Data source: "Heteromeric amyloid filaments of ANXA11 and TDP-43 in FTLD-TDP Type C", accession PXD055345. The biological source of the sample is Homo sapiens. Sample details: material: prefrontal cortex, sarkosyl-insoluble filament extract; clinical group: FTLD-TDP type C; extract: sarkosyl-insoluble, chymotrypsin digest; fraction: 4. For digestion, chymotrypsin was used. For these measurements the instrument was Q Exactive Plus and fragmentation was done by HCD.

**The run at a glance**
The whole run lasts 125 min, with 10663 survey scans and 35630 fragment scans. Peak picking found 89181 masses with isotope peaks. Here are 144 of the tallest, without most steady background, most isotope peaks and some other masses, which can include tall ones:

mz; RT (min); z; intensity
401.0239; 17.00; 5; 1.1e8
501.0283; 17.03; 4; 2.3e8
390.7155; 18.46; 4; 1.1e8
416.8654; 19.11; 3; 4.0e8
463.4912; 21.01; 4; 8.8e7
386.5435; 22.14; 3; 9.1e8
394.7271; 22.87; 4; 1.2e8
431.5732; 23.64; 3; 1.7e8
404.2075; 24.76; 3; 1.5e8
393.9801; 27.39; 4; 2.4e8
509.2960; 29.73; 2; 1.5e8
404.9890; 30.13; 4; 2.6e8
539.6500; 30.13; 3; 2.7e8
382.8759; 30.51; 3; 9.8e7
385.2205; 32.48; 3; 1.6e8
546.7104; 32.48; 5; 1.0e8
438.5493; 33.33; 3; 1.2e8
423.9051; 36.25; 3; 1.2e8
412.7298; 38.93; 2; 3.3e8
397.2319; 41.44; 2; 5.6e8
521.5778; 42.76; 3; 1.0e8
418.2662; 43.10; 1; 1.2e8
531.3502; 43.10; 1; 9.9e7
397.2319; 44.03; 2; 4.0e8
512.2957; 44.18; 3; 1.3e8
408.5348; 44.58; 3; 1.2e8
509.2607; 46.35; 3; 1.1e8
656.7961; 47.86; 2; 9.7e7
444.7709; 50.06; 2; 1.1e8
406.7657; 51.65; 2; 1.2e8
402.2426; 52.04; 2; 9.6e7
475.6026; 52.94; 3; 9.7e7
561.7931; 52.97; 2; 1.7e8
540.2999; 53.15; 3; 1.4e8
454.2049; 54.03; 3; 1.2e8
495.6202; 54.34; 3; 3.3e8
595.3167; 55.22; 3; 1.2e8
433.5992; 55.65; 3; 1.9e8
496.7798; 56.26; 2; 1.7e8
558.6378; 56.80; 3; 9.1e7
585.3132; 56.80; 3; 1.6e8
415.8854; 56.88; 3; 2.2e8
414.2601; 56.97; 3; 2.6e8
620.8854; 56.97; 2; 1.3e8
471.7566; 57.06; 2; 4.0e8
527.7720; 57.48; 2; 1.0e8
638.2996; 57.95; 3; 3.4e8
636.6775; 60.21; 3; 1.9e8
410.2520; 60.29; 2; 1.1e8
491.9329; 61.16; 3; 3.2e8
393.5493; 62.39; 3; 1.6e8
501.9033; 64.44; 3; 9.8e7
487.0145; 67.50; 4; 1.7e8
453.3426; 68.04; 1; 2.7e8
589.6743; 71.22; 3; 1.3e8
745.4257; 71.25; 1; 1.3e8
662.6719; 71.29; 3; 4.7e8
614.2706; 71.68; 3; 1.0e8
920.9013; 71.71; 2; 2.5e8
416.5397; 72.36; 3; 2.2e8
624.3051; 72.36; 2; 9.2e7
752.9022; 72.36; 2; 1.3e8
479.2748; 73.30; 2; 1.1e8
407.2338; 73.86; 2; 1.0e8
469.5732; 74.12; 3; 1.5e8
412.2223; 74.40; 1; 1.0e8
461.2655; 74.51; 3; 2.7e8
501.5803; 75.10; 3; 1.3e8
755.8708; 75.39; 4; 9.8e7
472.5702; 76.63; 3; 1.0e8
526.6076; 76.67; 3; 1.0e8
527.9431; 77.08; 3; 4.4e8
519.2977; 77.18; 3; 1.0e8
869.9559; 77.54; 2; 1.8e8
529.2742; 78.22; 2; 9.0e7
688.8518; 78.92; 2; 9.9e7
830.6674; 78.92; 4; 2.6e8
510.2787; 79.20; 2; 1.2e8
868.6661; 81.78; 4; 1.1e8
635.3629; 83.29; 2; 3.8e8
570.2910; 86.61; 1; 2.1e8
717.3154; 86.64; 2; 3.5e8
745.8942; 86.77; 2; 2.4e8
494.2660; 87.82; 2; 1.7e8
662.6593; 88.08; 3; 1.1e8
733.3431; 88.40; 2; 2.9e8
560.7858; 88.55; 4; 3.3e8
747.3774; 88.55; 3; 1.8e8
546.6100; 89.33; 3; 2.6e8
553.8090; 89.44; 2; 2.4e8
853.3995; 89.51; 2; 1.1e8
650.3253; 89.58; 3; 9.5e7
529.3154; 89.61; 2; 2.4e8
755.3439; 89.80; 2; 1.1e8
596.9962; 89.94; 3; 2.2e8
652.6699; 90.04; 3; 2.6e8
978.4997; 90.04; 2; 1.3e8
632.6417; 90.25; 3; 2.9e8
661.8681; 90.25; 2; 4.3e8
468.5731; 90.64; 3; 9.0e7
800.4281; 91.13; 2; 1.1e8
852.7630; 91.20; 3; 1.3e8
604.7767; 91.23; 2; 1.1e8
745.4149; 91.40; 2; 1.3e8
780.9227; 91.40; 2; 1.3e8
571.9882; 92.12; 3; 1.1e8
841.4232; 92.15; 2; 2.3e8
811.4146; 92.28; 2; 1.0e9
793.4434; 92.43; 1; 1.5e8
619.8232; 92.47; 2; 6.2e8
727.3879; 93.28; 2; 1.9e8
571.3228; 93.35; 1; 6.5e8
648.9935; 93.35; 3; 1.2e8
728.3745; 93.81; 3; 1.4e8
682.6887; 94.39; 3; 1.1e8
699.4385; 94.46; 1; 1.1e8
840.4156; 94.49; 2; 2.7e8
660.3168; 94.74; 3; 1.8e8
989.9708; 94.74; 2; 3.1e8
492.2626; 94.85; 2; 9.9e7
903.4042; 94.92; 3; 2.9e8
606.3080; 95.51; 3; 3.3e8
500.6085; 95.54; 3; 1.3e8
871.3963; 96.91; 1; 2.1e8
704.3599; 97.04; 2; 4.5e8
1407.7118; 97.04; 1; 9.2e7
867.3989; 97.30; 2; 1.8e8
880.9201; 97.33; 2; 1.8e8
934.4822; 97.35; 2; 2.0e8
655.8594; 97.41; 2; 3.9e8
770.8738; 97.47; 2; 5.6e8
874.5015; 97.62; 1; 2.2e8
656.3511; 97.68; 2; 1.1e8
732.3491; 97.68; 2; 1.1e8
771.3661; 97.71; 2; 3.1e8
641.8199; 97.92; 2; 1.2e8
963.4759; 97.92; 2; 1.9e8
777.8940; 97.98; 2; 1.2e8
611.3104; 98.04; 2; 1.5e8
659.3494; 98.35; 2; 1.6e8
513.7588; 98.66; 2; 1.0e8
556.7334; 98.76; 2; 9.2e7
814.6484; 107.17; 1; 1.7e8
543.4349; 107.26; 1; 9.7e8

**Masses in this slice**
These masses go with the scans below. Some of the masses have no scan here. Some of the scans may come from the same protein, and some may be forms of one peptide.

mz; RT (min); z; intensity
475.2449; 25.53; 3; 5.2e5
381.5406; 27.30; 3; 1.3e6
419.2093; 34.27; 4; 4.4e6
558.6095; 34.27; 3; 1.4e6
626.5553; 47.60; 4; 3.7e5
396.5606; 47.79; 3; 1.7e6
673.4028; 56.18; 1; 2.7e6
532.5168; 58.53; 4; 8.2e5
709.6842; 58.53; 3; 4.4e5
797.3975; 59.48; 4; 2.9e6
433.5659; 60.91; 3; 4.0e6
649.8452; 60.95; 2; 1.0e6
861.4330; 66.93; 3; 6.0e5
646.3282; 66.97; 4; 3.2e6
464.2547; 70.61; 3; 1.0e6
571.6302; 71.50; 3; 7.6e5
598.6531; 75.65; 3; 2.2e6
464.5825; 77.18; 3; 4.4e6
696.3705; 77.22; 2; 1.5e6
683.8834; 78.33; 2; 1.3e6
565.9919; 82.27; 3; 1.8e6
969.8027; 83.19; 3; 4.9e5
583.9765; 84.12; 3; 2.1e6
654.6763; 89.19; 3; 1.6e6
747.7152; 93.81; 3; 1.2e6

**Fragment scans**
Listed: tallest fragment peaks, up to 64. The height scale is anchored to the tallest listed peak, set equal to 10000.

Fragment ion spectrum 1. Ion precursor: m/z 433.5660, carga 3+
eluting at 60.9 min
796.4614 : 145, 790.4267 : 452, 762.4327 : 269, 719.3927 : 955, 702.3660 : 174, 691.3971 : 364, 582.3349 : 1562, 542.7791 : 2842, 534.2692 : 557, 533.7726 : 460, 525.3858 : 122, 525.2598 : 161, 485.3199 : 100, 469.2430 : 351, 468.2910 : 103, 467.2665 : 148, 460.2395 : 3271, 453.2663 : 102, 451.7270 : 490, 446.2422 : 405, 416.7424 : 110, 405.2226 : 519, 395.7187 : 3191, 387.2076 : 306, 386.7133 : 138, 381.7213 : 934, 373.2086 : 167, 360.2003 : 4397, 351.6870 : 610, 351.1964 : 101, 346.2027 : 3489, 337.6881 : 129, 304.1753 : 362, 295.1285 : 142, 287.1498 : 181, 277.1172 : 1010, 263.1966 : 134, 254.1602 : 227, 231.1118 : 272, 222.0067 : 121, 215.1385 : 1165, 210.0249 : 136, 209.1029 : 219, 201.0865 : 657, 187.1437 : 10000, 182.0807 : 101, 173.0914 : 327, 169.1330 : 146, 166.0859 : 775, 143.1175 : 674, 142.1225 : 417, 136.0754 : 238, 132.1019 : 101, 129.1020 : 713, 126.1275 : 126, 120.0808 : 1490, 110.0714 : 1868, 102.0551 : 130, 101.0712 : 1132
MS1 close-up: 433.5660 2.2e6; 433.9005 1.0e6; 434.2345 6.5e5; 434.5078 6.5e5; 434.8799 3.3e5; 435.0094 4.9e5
Identified fragments: 166.0859 y(1), 295.1285 y(2), 542.7791 y(9) 2+, 215.1385 b(2), 468.2910 b(4), 796.4614 b(7), 467.2665 b(8) 2+, 277.1172 y(2)-H2O, 533.7726 y(9)-H2O 2+, 534.2692 y(9)-NH3 2+, 187.1437 a(2), 173.0914 internal-AE-CO, 201.0865 internal-AE, 209.1029 internal-HA, 254.1602 internal-PR, 582.3349 internal-PRLTN, 719.3927 internal-PRLTNH, 102.0551 immonium E, 110.0714 immonium H, 120.0808 immonium F
ID: TLPRLTNHAEF
Conf.: confident
Source protein: WD repeat-containing protein 47 (WDR47, O94967)

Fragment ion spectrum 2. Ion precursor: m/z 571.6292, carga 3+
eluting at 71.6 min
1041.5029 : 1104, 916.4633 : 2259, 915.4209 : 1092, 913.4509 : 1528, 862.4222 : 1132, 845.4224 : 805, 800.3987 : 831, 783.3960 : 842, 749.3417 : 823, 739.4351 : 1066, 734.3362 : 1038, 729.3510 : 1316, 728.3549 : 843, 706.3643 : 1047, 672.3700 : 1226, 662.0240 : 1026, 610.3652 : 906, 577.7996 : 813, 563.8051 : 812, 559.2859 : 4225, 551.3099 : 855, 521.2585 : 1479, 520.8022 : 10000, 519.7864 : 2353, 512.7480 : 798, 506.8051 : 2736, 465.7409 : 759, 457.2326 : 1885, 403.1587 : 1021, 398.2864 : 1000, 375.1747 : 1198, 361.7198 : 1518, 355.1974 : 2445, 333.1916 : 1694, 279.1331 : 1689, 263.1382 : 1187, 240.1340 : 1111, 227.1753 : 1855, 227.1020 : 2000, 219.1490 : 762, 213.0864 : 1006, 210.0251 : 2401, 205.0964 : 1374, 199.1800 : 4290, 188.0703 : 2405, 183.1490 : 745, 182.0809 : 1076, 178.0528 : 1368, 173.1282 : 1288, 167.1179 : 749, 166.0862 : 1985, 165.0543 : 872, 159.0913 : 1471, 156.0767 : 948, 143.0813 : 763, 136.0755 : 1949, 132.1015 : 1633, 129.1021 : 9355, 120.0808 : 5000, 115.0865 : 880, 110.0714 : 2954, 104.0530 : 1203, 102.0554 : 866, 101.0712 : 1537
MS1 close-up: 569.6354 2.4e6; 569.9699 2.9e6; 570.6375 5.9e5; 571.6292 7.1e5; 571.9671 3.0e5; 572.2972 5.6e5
Identified fragments: 205.0964 y(1), 333.1916 y(2), 559.2859 y(4), 672.3700 y(5), 398.2864 b(3), 610.3652 b(5), 913.4509 b(8), 457.2326 b(8) 2+, 1041.5029 b(9), 521.2585 b(9) 2+, 577.7996 b(10) 2+, 783.3960 y(6)-NH3, 512.7480 b(9)-NH3 2+, 101.0712 immonium Q, 102.0554 immonium E, 104.0530 immonium M, 159.0913 immonium W
ID: RKLPDGMDQLPEKW
Conf.: confident
Source protein: MORC family CW-type zinc finger protein 3 (MORC3, Q14149)

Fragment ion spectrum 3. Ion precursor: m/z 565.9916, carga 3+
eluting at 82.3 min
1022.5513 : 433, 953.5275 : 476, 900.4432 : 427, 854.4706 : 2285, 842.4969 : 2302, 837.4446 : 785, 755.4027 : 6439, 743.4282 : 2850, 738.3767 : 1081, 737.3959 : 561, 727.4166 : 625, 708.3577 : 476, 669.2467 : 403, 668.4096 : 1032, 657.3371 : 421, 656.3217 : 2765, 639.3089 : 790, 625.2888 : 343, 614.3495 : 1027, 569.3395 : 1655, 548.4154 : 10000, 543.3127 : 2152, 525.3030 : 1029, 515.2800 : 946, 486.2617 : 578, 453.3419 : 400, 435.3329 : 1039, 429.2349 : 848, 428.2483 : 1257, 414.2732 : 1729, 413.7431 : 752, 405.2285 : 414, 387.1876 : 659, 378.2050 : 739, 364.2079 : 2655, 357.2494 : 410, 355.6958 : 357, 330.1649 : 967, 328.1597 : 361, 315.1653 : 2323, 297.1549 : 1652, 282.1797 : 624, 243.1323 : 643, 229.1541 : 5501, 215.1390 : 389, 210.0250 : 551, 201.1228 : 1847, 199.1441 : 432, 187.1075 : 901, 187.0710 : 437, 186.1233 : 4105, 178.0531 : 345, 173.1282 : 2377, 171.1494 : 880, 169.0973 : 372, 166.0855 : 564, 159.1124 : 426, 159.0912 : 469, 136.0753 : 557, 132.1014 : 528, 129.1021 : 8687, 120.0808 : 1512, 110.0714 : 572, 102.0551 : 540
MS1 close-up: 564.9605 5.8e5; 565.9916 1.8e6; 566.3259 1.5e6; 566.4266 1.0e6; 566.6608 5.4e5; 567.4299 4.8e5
Identified fragments: 132.1014 y(1), 229.1541 y(2), 357.2494 y(3), 414.2732 y(4), 543.3127 y(5), 743.4282 y(7), 842.4969 y(8), 187.0710 b(2), 315.1653 b(3), 428.2483 b(4), 755.4027 b(8), 378.2050 b(8) 2+, 854.4706 b(9), 525.3030 y(5)-H2O, 297.1549 b(3)-H2O, 639.3089 b(7)-NH3, 737.3959 b(8)-H2O, 738.3767 b(8)-NH3, 837.4446 b(9)-NH3, 1022.5513 b(11)-H2O, 159.1124 internal-VS-CO, 169.0973 internal-VS-H2O, 171.1494 internal-VV-CO, 173.1282 internal-SL-CO, 186.1233 internal-GK, 187.1075 internal-VS, 199.1441 internal-VV, 201.1228 internal-SL, 215.1390 internal-LE-CO, 243.1323 internal-LE, 328.1597 internal-GGNV, 330.1649 internal-SLE, 387.1876 internal-SLEG, 429.2349 internal-VSLE, 102.0551 immonium E
ID: GEKLGGNVVVSLEGKPL
Conf.: confident
Source protein: Cofilin-2 (CFL2, Q9Y281)

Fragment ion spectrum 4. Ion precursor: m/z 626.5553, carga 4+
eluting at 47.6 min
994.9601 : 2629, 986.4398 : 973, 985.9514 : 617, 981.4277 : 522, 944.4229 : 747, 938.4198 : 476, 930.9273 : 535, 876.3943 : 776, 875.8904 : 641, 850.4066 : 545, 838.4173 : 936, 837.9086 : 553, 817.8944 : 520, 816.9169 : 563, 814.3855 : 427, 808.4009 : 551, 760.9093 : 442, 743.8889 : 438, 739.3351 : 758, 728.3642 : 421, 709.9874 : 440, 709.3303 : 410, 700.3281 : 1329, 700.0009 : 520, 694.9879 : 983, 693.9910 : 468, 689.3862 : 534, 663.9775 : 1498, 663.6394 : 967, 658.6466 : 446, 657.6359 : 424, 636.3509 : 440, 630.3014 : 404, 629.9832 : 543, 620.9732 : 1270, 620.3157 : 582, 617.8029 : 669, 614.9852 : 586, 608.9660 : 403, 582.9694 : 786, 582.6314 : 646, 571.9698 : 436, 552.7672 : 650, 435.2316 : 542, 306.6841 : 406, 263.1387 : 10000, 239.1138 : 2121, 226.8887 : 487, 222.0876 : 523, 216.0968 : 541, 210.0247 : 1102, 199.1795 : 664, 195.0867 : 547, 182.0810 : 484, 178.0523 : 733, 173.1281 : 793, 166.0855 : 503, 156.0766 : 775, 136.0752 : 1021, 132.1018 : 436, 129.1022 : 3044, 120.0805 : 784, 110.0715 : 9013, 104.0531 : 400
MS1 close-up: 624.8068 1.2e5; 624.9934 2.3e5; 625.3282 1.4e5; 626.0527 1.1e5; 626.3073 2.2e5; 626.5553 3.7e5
Identified fragments: 166.0855 y(1), 263.1387 y(2), 728.3642 y(6), 620.3157 y(11) 2+, 239.1138 b(2), 739.3351 b(7), 876.3943 b(8), 994.9601 b(19) 2+, 663.6394 b(19) 3+, 709.3303 b(20) 3+, 985.9514 b(19)-H2O 2+, 986.4398 b(19)-NH3 2+, 216.0968 internal-TN, 110.0715 immonium H, 120.0805 immonium F, 663.9775 b(19) 3+ isotope
ID: THDASNIHTSTPRNPGSTNHIPF isolated at M+2
Conf.: probable
Source protein: WD repeat-containing protein 47 (WDR47, O94967)

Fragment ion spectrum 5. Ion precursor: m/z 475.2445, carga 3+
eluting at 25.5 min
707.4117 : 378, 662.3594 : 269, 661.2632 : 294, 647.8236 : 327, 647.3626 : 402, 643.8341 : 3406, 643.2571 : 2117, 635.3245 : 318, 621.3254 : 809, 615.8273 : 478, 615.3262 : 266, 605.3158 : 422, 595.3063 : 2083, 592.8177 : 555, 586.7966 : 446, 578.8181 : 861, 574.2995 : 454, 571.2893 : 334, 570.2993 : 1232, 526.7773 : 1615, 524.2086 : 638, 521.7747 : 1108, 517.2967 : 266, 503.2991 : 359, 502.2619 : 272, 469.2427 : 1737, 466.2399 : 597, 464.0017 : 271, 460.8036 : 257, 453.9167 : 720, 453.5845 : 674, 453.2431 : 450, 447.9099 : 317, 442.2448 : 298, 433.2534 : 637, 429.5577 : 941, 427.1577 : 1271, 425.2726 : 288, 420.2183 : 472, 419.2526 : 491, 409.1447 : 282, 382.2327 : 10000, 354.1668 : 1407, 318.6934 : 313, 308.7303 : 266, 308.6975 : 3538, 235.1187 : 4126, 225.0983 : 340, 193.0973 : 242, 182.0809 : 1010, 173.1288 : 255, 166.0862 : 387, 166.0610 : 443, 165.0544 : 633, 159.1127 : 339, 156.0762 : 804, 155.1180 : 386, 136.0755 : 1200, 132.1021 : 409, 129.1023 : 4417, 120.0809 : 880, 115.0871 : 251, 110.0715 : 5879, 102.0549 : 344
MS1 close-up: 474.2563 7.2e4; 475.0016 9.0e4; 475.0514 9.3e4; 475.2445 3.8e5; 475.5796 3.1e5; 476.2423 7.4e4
Identified fragments: 166.0862 y(1), 382.2327 y(6) 2+, 526.7773 y(9) 2+, 595.3063 y(10) 2+, 643.8341 y(11) 2+, 429.5577 y(11) 3+, 235.1187 b(2), 661.2632 b(6), 647.3626 y(5)-NH3, 586.7966 y(10)-NH3 2+, 635.3245 y(11)-NH3 2+, 354.1668 b(3)-H2O, 643.2571 b(6)-H2O, 469.2427 precursor-H2O 3+, 225.0983 internal-HS, 427.1577 internal-HSSD, 524.2086 internal-PHSSD, 110.0715 immonium H, 120.0809 immonium F
ID: HPHSSDVRSVRF
Conf.: probable
Source protein: WD repeat-containing protein 47 (WDR47, O94967)

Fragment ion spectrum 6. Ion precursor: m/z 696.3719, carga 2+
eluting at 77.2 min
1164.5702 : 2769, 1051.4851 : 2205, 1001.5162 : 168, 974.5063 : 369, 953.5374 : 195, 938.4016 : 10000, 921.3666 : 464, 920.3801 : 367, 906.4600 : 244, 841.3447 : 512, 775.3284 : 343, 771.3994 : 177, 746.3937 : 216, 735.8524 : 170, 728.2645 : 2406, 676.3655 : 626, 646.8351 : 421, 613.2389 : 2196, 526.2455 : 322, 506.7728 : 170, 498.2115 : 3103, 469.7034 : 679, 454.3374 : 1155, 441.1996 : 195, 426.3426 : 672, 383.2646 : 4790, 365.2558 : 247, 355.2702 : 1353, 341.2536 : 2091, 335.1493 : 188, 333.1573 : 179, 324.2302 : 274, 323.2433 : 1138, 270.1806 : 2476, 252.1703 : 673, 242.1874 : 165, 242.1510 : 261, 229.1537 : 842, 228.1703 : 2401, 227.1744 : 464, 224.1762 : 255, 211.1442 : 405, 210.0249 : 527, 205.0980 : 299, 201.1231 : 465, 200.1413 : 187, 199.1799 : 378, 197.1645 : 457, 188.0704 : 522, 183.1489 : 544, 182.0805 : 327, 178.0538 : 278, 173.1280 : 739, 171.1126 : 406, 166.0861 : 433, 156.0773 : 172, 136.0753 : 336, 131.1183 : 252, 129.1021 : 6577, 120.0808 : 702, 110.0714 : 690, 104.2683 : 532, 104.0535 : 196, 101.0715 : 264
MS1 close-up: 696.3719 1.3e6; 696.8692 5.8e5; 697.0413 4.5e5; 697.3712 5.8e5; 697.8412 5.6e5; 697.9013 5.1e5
Identified fragments: 182.0805 y(1), 498.2115 y(3), 613.2389 y(4), 728.2645 y(5), 841.3447 y(6), 938.4016 y(7), 469.7034 y(7) 2+, 1051.4851 y(8), 526.2455 y(8) 2+, 1164.5702 y(9), 646.8351 y(10) 2+, 228.1703 b(2), 341.2536 b(3), 454.3374 b(4), 921.3666 y(7)-NH3, 211.1442 b(2)-NH3, 323.2433 b(3)-H2O, 324.2302 b(3)-NH3, 426.3426 a(4), 199.1799 internal-LL-CO, 227.1744 internal-LL, 242.1874 internal-KL, 355.2702 internal-KLL, 441.1996 internal-PLN[+0.9840]D, 136.0753 immonium Y
ID: VKLLPLN[+0.9840]DC[+57.0215]RY
Conf.: confident
Source protein: Cofilin-2 (CFL2, Q9Y281)

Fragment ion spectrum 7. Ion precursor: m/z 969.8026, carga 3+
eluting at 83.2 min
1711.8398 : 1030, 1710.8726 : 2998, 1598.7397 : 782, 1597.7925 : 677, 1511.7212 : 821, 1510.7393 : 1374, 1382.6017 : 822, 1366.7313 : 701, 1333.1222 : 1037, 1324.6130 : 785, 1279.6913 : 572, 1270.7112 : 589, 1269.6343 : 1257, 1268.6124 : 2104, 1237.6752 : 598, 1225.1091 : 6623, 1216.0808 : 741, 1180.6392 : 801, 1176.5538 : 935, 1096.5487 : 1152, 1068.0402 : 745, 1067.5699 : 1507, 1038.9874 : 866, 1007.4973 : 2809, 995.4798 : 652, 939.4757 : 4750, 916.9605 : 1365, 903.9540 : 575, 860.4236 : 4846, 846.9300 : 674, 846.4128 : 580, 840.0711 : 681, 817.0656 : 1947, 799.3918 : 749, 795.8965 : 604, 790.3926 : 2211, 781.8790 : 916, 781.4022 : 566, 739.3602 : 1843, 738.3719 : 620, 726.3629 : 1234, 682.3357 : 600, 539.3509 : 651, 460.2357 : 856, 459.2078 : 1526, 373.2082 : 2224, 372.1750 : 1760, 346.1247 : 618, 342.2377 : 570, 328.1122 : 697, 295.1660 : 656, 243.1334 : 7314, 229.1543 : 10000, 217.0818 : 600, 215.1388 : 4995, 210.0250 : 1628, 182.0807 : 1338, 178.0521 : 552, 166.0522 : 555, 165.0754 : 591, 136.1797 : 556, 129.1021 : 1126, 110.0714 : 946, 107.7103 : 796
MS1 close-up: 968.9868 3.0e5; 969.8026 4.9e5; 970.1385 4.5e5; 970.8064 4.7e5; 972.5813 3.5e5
Identified fragments: 373.2082 y(4), 460.2357 y(5), 939.4757 y(10), 1067.5699 y(11), 1180.6392 y(12), 1366.7313 y(14), 903.9540 y(18) 2+, 1068.0402 y(21) 2+, 1096.5487 y(22) 2+, 1176.5538 y(23) 2+, 1225.1091 y(24) 2+, 1268.6124 y(25) 2+, 1333.1222 y(26) 2+, 243.1334 b(2), 372.1750 b(3), 459.2078 b(4), 1324.6130 y(26)-NH3 2+, 1216.0808 b(23)-NH3 2+, 215.1388 a(2), 217.0818 internal-ES, 328.1122 internal-EES-H2O, 346.1247 internal-EES, 110.0714 immonium H
ID: LEESPC[+57.0215]GSQISSEHSVIKPPLGDSPGSL
Conf.: probable
Source protein: WD repeat-containing protein 47 (WDR47, O94967)

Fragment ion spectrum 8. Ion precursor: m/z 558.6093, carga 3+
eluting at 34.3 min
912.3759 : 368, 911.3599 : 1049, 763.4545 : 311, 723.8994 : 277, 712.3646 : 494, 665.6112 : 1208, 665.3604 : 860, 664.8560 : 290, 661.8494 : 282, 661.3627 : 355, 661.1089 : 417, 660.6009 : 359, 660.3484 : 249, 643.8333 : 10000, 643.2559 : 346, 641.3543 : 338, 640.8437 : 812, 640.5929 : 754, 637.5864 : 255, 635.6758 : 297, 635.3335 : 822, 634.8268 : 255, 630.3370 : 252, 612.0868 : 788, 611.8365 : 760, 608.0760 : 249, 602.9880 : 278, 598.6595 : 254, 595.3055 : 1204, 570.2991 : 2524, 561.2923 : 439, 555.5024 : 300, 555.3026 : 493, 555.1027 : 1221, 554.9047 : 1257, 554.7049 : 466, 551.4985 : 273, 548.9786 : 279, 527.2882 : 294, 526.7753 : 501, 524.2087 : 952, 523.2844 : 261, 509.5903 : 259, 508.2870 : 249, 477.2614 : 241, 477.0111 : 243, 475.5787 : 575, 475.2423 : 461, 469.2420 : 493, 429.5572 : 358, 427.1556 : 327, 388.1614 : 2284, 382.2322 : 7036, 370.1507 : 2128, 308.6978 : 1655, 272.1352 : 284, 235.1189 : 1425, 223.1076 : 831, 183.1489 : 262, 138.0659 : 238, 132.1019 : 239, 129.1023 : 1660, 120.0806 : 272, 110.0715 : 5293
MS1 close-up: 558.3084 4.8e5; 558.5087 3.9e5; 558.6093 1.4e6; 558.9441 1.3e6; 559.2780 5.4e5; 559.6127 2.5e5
Compared with scan 5, this peptide measures about 250.09 Da heavier. The peaks in common include that scan's y(6) 2+, y(9) 2+, y(10) 2+, y(11) 2+ and y(11) 3+. Moved by the same mass: that scan's b(6) to 911.3599 (b(8) here).
Identified fragments: 508.2870 y(4), 763.4545 y(6), 382.2322 y(6) 2+, 526.7753 y(9) 2+, 595.3055 y(10) 2+, 643.8333 y(11) 2+, 429.5572 y(11) 3+, 712.3646 y(12) 2+, 475.2423 y(12) 3+, 388.1614 b(3), 911.3599 b(8), 634.8268 y(11)-H2O 2+, 370.1507 b(3)-H2O, 223.1076 a(2), 235.1189 internal-HP, 427.1556 internal-HSSD, 524.2087 internal-PHSSD, 110.0715 immonium H, 120.0806 immonium F, 475.5787 y(12) 3+ isotope
ID: SYHPHSSDVRSVRF
Conf.: probable
Source protein: WD repeat-containing protein 47 (WDR47, O94967)

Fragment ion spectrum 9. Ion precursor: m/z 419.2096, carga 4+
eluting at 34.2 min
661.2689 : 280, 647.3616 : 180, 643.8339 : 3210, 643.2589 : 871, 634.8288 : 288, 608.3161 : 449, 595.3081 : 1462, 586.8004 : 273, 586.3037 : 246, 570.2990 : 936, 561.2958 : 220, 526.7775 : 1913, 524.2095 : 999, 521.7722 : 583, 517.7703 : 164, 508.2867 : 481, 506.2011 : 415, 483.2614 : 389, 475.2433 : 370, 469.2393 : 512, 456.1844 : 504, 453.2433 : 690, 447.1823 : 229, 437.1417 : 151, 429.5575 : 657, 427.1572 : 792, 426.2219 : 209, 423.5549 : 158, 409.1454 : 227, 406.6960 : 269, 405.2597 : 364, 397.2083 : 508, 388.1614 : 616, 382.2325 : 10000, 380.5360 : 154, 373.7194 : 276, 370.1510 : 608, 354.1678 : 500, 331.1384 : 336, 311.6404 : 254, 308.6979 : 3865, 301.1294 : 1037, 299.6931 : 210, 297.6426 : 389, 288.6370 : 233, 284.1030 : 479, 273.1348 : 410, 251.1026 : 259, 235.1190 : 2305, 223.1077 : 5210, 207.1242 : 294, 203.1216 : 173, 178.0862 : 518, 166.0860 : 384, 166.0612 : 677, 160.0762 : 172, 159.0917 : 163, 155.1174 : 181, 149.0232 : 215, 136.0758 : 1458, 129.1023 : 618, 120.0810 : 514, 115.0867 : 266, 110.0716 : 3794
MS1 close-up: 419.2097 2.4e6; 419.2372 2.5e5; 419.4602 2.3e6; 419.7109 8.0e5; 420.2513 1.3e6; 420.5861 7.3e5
The same neutral mass as scan 8, at another charge and at about the same time. The peaks in common include that scan's b(3), y(4), y(6) 2+, y(9) 2+, y(10) 2+, y(11) 2+, y(11) 3+ and y(12) 3+.
Identified fragments: 166.0860 y(1), 508.2867 y(4), 382.2325 y(6) 2+, 483.2614 y(8) 2+, 526.7775 y(9) 2+, 595.3081 y(10) 2+, 397.2083 y(10) 3+, 643.8339 y(11) 2+, 429.5575 y(11) 3+, 475.2433 y(12) 3+, 251.1026 b(2), 388.1614 b(3), 311.6404 b(5) 2+, 456.1844 b(8) 2+, 647.3616 y(5)-NH3, 373.7194 y(6)-NH3 2+, 517.7703 y(9)-H2O 2+, 586.3037 y(10)-H2O 2+, 634.8288 y(11)-H2O 2+, 370.1510 b(3)-H2O, 447.1823 b(8)-H2O 2+, 223.1077 a(2), 207.1242 internal-HP-CO, 235.1190 internal-HP, 273.1348 internal-YH-CO, 301.1294 internal-YH, 427.1572 internal-HSSD, 524.2095 internal-PHSSD, 110.0716 immonium H, 120.0810 immonium F, 136.0758 immonium Y, 586.8004 y(10)-H2O 2+ isotope
ID: SYHPHSSDVRSVRF
Conf.: confident
Source protein: WD repeat-containing protein 47 (WDR47, O94967)

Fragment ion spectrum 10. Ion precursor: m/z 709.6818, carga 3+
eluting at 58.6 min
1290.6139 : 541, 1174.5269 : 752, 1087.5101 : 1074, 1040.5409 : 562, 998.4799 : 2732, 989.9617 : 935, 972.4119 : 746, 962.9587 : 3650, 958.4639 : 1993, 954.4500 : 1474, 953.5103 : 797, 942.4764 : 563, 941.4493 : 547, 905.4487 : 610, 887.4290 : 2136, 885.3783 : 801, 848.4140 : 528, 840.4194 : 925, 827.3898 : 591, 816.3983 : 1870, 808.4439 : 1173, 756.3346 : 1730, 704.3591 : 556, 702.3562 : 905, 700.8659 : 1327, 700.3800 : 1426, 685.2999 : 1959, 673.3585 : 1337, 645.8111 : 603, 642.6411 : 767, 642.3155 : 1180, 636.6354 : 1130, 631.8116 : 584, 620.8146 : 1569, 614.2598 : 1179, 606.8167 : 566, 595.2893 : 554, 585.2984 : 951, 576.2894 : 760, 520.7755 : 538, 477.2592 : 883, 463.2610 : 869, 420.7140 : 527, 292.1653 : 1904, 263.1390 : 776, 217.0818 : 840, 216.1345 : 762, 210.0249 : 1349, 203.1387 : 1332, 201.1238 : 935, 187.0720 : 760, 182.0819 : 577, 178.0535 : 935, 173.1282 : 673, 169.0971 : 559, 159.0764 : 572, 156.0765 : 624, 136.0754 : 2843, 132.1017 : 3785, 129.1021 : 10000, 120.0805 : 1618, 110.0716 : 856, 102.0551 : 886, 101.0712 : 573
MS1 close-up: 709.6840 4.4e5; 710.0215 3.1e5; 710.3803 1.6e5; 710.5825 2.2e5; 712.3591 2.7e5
Identified fragments: 132.1017 y(1), 203.1387 y(2), 702.3562 y(6), 816.3983 y(7), 887.4290 y(8), 958.4639 y(9), 1087.5101 y(10), 1174.5269 y(11), 292.1653 b(2), 840.4194 b(7), 420.7140 b(7) 2+, 953.5103 b(8), 477.2592 b(8) 2+, 1040.5409 b(9), 520.7755 b(9) 2+, 585.2984 b(10) 2+, 620.8146 b(11) 2+, 848.4140 b(15) 2+, 905.4487 b(16) 2+, 962.9587 b(17) 2+, 998.4799 b(18) 2+, 941.4493 y(9)-NH3, 576.2894 b(10)-H2O 2+, 704.3591 b(13)-H2O 2+, 954.4500 b(17)-NH3 2+, 989.9617 b(18)-NH3 2+, 159.0764 internal-AD-CO, 173.1282 internal-LS-CO, 187.0720 internal-AD, 201.1238 internal-LS, 216.1345 internal-KS, 217.0818 internal-SE, 102.0551 immonium E, 120.0805 immonium F, 136.0754 immonium Y
ID: YKSKFADLSEAANRNNDAL
Conf.: probable
Source protein: Vimentin (VIM, P08670)

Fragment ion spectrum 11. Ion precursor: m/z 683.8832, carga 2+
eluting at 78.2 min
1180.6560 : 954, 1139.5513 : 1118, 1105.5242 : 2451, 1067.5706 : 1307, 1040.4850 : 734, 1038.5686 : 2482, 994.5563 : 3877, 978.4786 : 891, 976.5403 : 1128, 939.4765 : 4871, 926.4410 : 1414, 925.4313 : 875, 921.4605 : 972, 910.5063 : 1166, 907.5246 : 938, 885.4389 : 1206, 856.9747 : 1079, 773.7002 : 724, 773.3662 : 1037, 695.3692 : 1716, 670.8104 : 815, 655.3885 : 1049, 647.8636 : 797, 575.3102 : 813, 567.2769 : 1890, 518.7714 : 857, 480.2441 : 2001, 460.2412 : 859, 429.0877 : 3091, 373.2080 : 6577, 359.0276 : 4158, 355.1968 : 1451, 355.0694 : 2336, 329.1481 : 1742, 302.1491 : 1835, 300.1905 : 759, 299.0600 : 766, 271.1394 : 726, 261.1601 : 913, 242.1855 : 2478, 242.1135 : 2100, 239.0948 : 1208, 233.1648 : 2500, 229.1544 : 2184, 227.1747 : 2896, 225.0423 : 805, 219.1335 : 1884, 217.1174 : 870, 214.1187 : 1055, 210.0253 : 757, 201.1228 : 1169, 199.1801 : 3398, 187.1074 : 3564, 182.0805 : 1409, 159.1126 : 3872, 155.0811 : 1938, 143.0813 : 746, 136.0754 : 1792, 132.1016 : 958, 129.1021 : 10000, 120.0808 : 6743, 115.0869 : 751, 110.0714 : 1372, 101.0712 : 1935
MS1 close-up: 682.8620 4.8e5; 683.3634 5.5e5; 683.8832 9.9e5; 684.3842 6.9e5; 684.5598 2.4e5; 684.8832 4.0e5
Against scan 7, this peptide measures about 1540.63 Da lighter. Recurring here: scan 7's y(4), y(5), y(10), y(11) and y(12).
Identified fragments: 132.1016 y(1), 219.1335 y(2), 373.2080 y(4), 460.2412 y(5), 939.4765 y(10), 1067.5706 y(11), 1180.6560 y(12), 187.1074 b(2), 300.1905 b(3), 907.5246 b(9), 994.5563 b(10), 201.1228 y(2)-H2O, 355.1968 y(4)-H2O, 921.4605 y(10)-H2O, 976.5403 b(10)-H2O, 159.1126 a(2), 242.1135 internal-SPG, 480.2441 internal-PPLGD, 567.2769 internal-PPLGDS
ID: SVIKPPLGDSPGSL
Conf.: confident
Source protein: WD repeat-containing protein 47 (WDR47, O94967)

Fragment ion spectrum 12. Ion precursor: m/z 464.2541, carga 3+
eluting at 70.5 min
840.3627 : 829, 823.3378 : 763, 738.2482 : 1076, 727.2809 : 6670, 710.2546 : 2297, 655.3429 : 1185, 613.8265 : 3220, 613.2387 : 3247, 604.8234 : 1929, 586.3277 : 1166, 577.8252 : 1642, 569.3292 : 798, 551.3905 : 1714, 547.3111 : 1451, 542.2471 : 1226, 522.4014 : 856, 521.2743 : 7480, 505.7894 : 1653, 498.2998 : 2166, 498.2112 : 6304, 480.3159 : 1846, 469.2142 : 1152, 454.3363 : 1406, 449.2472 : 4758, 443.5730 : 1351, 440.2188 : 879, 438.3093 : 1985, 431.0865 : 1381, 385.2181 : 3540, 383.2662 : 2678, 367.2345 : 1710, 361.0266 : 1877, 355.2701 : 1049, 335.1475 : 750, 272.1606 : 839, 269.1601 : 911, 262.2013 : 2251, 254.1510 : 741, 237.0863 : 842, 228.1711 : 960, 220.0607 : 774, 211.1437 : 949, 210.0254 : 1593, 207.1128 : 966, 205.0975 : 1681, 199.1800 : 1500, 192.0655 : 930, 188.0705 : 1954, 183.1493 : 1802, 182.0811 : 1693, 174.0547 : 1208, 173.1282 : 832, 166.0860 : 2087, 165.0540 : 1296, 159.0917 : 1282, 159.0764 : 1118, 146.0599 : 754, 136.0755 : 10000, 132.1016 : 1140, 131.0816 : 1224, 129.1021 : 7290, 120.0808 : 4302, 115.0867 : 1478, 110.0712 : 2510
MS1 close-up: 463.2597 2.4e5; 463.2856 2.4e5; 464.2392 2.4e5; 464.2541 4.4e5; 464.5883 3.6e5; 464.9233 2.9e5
Relative to scan 6, this peptide measures about 0.99 Da lighter. The peaks in common include scan 6's b(2), b(4), y(1), y(3) and y(4). Shifted by that mass, divided by the ion's charge: that scan's y(5) to 727.2809, y(6) to 840.3627, y(7) 2+ to 469.2142.
Identified fragments: 182.0811 y(1), 498.2112 y(3), 613.2387 y(4), 727.2809 y(5), 840.3627 y(6), 469.2142 y(7) 2+, 228.1711 b(2), 454.3363 b(4), 551.3905 b(5), 710.2546 y(5)-NH3, 823.3378 y(6)-NH3, 211.1437 b(2)-NH3, 355.2701 internal-KLL, 136.0755 immonium Y
ID: VKLLPLNDC[+57.0215]RY
Conf.: confident
Source protein: Cofilin-2 (CFL2, Q9Y281)

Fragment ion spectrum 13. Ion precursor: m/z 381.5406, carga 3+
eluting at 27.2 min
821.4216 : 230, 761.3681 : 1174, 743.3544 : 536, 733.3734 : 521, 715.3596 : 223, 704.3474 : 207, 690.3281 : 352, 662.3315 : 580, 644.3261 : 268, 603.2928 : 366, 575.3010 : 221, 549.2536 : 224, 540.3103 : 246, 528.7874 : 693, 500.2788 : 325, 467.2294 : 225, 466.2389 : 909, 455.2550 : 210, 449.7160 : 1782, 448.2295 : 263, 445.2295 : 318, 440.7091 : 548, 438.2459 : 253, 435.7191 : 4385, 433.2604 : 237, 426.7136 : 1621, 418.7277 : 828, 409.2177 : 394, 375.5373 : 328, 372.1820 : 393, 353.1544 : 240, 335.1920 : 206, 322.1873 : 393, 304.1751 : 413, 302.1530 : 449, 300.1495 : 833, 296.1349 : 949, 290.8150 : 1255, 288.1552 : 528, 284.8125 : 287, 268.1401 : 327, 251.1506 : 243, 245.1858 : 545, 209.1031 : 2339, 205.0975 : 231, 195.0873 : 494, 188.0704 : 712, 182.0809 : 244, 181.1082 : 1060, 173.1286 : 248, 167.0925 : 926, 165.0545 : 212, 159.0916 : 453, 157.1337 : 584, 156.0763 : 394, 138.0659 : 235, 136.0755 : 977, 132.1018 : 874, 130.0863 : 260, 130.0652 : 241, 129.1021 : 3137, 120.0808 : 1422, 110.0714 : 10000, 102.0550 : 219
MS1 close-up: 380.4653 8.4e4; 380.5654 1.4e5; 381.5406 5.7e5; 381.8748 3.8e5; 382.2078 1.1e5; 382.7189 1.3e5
Identified fragments: 132.1018 y(1), 245.1858 y(2), 540.3103 y(5), 821.4216 y(8), 209.1031 b(2), 322.1873 b(3), 409.2177 b(4), 466.2389 b(5), 603.2928 b(6), 302.1530 b(6) 2+, 704.3474 b(7), 761.3681 b(8), 449.7160 b(9) 2+, 304.1751 b(3)-H2O, 448.2295 b(5)-H2O, 743.3544 b(8)-H2O, 372.1820 b(8)-H2O 2+, 440.7091 b(9)-H2O 2+, 181.1082 a(2), 438.2459 a(5), 575.3010 a(6), 733.3734 a(8), 375.5373 precursor-H2O 3+, 167.0925 internal-GH-CO, 195.0873 internal-GH, 251.1506 internal-HI, 296.1349 internal-GHT, 353.1544 internal-GHTG, 110.0714 immonium H
ID: HALSGHTGHIL
Conf.: confident
Source protein: WD repeat-containing protein 47 (WDR47, O94967)

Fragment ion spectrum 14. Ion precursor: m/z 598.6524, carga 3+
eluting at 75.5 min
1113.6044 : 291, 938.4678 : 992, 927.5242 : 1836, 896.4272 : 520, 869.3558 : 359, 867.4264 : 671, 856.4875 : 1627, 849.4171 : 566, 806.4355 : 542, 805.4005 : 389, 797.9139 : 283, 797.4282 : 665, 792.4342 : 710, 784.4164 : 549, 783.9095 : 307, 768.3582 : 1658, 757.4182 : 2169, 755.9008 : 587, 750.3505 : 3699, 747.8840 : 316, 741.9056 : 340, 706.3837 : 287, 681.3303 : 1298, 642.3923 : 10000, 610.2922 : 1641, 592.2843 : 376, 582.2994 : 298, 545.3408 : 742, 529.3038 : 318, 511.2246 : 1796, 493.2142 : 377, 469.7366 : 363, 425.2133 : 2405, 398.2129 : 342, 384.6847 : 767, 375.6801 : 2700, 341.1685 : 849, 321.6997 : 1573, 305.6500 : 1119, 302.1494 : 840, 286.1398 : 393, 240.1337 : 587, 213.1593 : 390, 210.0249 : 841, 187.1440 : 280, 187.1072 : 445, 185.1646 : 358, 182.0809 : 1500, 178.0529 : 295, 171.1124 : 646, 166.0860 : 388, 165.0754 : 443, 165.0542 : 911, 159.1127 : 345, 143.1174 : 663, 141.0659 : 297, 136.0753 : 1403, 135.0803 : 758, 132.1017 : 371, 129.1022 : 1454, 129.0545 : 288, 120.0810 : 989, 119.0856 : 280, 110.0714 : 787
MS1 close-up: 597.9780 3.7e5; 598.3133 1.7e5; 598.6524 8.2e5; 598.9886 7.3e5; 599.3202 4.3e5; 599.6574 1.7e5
Identified fragments: 132.1017 y(1), 545.3408 y(5), 642.3923 y(6), 321.6997 y(6) 2+, 757.4182 y(7), 856.4875 y(8), 927.5242 y(9), 511.2246 b(6), 610.2922 b(7), 305.6500 b(7) 2+, 681.3303 b(8), 341.1685 b(8) 2+, 768.3582 b(9), 384.6847 b(9) 2+, 867.4264 b(10), 938.4678 b(11), 469.7366 b(11) 2+, 493.2142 b(6)-H2O, 592.2843 b(7)-H2O, 750.3505 b(9)-H2O, 375.6801 b(9)-H2O 2+, 849.4171 b(10)-H2O, 425.2133 b(10)-H2O 2+, 582.2994 a(7), 143.1174 internal-AV-CO, 159.1127 internal-SV-CO, 171.1124 internal-AV, 187.1072 internal-SV, 286.1398 internal-AVD, 398.2129 internal-PSGR, 110.0714 immonium H
ID: HGTGSAVASVAVDPSGRLL
Conf.: confident
Source protein: WD repeat-containing protein 47 (WDR47, O94967)

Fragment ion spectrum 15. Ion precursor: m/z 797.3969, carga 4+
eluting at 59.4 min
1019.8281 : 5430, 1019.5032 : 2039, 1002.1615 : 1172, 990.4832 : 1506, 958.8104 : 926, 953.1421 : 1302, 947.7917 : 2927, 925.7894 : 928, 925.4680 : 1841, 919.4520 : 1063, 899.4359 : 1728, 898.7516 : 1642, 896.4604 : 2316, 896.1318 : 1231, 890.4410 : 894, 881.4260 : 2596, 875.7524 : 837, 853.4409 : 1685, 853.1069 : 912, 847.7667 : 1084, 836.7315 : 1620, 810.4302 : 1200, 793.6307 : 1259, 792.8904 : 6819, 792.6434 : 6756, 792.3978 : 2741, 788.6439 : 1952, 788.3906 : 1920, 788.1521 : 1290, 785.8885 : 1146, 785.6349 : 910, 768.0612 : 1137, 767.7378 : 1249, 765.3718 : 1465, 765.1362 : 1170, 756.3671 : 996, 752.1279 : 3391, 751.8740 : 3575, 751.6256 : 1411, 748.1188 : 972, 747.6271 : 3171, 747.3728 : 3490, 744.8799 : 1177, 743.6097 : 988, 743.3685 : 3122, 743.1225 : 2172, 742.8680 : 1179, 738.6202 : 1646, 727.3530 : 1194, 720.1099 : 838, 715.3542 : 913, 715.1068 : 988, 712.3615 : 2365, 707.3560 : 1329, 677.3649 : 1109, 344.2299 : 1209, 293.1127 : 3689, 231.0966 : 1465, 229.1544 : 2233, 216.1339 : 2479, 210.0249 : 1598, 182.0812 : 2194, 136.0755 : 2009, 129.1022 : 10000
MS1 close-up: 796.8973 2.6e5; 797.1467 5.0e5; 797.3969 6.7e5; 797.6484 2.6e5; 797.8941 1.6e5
Identified fragments: 182.0812 y(1), 712.3615 y(12) 2+, 836.7315 y(22) 3+, 898.7516 y(24) 3+, 947.7917 y(25) 3+, 990.4832 y(26) 3+, 1019.5032 y(27) 3+, 216.1339 b(2), 344.2299 b(3), 677.3649 b(6), 881.4260 b(16) 2+, 767.7378 b(21) 3+, 810.4302 b(22) 3+, 853.1069 b(23) 3+, 896.1318 b(24) 3+, 958.8104 b(26) 3+, 293.1127 y(2)-H2O, 792.3978 precursor-H2O 4+, 792.6434 precursor-NH3 4+, 136.0755 immonium Y, 792.8904 precursor-NH3 4+ isotope, 853.4409 b(23) 3+ isotope, 896.4604 b(24) 3+ isotope
ID: KSKFADLSEAANRNNDALRQAKQESTEY isolated at M+2
Conf.: probable
Source protein: Vimentin (VIM, P08670)

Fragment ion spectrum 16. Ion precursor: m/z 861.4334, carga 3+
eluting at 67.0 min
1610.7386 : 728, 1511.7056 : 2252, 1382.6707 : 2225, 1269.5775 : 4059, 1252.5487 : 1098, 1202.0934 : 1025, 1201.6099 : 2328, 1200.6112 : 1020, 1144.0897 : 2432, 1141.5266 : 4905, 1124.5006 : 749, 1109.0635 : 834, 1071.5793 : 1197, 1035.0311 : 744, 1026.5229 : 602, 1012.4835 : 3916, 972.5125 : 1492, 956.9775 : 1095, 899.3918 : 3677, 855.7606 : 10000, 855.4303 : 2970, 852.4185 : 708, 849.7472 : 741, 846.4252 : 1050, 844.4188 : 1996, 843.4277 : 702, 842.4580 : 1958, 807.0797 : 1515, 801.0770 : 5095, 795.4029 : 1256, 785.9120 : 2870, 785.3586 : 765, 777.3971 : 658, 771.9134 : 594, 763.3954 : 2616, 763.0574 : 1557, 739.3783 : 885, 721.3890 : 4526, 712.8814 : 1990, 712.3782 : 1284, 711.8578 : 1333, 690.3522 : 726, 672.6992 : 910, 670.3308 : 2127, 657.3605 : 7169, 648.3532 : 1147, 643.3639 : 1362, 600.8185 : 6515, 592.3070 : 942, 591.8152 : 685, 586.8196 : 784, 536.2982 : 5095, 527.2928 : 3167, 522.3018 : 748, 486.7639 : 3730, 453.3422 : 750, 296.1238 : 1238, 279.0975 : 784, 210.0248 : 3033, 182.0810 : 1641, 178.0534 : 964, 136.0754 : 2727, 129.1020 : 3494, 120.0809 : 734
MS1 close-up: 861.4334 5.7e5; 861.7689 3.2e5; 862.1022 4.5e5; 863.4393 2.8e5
Identified fragments: 182.0810 y(1), 296.1238 y(2), 670.3308 y(5), 785.3586 y(6), 899.3918 y(7), 1012.4835 y(8), 1141.5266 y(9), 1269.5775 y(10), 1382.6707 y(11), 1511.7056 y(12), 844.4188 b(7), 972.5125 b(8), 486.7639 b(8) 2+, 1071.5793 b(9), 536.2982 b(9) 2+, 1200.6112 b(10), 600.8185 b(10) 2+, 657.3605 b(11) 2+, 721.3890 b(12) 2+, 785.9120 b(13) 2+, 842.4580 b(14) 2+, 956.9775 b(16) 2+, 1035.0311 b(17) 2+, 1144.0897 b(19) 2+, 279.0975 y(2)-NH3, 1124.5006 y(9)-NH3, 1252.5487 y(10)-NH3, 527.2928 b(9)-H2O 2+, 591.8152 b(10)-H2O 2+, 592.3070 b(10)-NH3 2+, 648.3532 b(11)-H2O 2+, 712.3782 b(12)-H2O 2+, 712.8814 b(12)-NH3 2+, 777.3971 b(13)-NH3 2+, 1026.5229 b(17)-NH3 2+, 855.4303 precursor-H2O 3+, 855.7606 precursor-NH3 3+, 120.0809 immonium F, 136.0754 immonium Y
ID: KNTRTNEKVELQELNDRFANY
Conf.: confident
Source protein: Vimentin (VIM, P08670)

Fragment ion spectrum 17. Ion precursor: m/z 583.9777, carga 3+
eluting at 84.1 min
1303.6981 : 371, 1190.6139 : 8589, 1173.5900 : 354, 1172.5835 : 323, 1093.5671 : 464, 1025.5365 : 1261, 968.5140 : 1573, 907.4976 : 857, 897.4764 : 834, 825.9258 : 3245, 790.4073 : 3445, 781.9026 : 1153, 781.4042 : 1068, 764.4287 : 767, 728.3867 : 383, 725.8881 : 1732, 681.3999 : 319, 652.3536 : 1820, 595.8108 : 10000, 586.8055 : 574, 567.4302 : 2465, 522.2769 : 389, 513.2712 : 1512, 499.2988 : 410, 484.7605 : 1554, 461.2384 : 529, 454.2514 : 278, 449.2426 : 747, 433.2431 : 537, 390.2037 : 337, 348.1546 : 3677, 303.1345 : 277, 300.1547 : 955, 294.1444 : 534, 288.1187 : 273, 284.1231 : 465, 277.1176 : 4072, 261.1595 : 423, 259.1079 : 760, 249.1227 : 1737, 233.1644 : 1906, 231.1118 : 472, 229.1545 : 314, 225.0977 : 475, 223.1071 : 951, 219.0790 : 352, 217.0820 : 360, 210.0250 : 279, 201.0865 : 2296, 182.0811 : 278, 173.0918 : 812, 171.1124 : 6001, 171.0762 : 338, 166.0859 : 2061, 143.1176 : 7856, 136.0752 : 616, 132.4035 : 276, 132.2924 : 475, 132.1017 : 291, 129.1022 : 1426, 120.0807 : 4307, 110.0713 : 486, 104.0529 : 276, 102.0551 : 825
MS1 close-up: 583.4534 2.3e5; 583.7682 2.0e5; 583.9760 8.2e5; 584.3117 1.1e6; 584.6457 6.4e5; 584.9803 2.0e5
Identified fragments: 166.0859 y(1), 223.1071 y(2), 294.1444 y(3), 907.4976 y(8), 454.2514 y(8) 2+, 1093.5671 y(10), 1190.6139 y(11), 595.8108 y(11) 2+, 1303.6981 y(12), 652.3536 y(12) 2+, 725.8881 y(13) 2+, 790.4073 y(14) 2+, 825.9258 y(15) 2+, 171.1124 b(2), 300.1547 b(3), 1173.5900 y(11)-NH3, 586.8055 y(11)-H2O 2+, 781.4042 y(14)-H2O 2+, 143.1176 a(2), 173.0918 internal-AE-CO, 201.0865 internal-AE, 217.0820 internal-SE, 233.1644 internal-FI-CO, 249.1227 internal-EF-CO, 259.1079 internal-EF-H2O, 261.1595 internal-FI, 277.1176 internal-EF, 284.1231 internal-PAD, 288.1187 internal-SEA, 348.1546 internal-AEF, 390.2037 internal-EFI, 461.2384 internal-AEFI, 681.3999 internal-PADRKL, 102.0551 immonium E, 120.0807 immonium F, 781.9026 y(14)-H2O 2+ isotope
ID: VAEFIPADRKLSEAGF
Conf.: confident
Source protein: WD repeat-containing protein 47 (WDR47, O94967)

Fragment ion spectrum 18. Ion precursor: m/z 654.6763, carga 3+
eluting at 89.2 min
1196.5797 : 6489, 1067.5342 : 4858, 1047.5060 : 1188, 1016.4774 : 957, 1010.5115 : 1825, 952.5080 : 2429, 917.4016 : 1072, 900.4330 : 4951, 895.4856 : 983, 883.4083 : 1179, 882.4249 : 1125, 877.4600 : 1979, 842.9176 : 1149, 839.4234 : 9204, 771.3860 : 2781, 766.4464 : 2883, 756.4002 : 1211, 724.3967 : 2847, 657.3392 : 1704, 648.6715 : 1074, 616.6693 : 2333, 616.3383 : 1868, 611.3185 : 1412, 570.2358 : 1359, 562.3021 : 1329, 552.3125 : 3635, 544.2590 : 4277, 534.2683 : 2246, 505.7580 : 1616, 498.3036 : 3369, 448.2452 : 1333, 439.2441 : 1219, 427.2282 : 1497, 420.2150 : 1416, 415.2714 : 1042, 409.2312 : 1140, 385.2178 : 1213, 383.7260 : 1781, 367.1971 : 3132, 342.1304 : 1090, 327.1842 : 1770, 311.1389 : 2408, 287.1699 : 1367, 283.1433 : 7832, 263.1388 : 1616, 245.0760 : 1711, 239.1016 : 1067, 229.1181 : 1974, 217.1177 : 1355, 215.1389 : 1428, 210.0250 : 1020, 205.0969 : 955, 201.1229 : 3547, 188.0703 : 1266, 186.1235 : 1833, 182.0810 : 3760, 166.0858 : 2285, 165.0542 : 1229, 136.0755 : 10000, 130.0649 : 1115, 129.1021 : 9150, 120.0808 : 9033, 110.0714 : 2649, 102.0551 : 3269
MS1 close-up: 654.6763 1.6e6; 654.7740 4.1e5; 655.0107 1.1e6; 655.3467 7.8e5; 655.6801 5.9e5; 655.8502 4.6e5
Identified fragments: 182.0810 y(1), 239.1016 y(2), 367.1971 y(3), 552.3125 y(5), 327.1842 y(6) 2+, 766.4464 y(7), 383.7260 y(7) 2+, 895.4856 y(8), 448.2452 y(8) 2+, 1010.5115 y(9), 505.7580 y(9) 2+, 562.3021 y(10) 2+, 229.1181 b(2), 385.2178 b(3), 498.3036 b(4), 724.3967 b(6), 839.4234 b(7), 420.2150 b(7) 2+, 952.5080 b(8), 1067.5342 b(9), 534.2683 b(9) 2+, 1196.5797 b(10), 439.2441 y(8)-H2O 2+, 201.1229 a(2), 648.6715 precursor-H2O 3+, 186.1235 internal-GK, 215.1389 internal-IT, 245.0760 internal-ED, 287.1699 internal-TGK, 342.1304 internal-PED, 570.2358 internal-PEDLD, 102.0551 immonium E, 136.0755 immonium Y
ID: DIRIPEDLDEITGKKGY
Conf.: confident
Source protein: MORC family CW-type zinc finger protein 3 (MORC3, Q14149)

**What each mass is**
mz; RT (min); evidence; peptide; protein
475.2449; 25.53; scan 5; HPHSSDVRSVRF; WDR47
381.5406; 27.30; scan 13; HALSGHTGHIL; WDR47
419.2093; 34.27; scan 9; SYHPHSSDVRSVRF; WDR47
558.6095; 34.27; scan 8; SYHPHSSDVRSVRF; WDR47
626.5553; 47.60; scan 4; THDASNIHTSTPRNPGSTNHIPF isolated at M+2; WDR47
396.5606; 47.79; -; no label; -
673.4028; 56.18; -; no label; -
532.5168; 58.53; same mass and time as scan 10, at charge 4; YKSKFADLSEAANRNNDAL; VIM
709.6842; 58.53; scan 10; YKSKFADLSEAANRNNDAL; VIM
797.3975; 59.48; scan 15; KSKFADLSEAANRNNDALRQAKQESTEY isolated at M+2; VIM
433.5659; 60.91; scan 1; TLPRLTNHAEF; WDR47
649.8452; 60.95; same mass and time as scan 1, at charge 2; TLPRLTNHAEF; WDR47
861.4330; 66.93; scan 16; KNTRTNEKVELQELNDRFANY; VIM
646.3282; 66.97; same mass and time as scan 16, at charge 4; KNTRTNEKVELQELNDRFANY; VIM
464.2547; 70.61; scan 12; VKLLPLNDC[+57.0215]RY; CFL2
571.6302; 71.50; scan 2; RKLPDGMDQLPEKW; MORC3
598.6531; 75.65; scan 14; HGTGSAVASVAVDPSGRLL; WDR47
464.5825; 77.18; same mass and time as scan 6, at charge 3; VKLLPLN[+0.9840]DC[+57.0215]RY; CFL2
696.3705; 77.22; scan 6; VKLLPLN[+0.9840]DC[+57.0215]RY; CFL2
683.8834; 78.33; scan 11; SVIKPPLGDSPGSL; WDR47
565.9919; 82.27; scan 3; GEKLGGNVVVSLEGKPL; CFL2
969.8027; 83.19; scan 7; LEESPC[+57.0215]GSQISSEHSVIKPPLGDSPGSL; WDR47
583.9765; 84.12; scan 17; VAEFIPADRKLSEAGF; WDR47
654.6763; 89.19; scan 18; DIRIPEDLDEITGKKGY; MORC3
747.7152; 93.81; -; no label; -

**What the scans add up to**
- Scans 1, 4, 5, 7, 8, 9, 11, 13, 14 and 17: 9 peptides of WD repeat-containing protein 47 (WDR47, O94967). These scans cover residues 142-152, 172-187, 532-582, 749-759, 797-815 and 837-850 of its 919 residues.
- Scans 2 and 18: 2 peptides of MORC family CW-type zinc finger protein 3 (MORC3, Q14149). These scans cover residues 218-234 and 420-433 of its 939 residues.
- Scans 3, 6 and 12: 2 peptides of Cofilin-2 (CFL2, Q9Y281). These scans cover residues 72-82 and 150-166 of its 166 residues.
- Scans 10, 15 and 16: 3 peptides of Vimentin (VIM, P08670). These scans cover residues 97-117 and 291-319 of its 466 residues.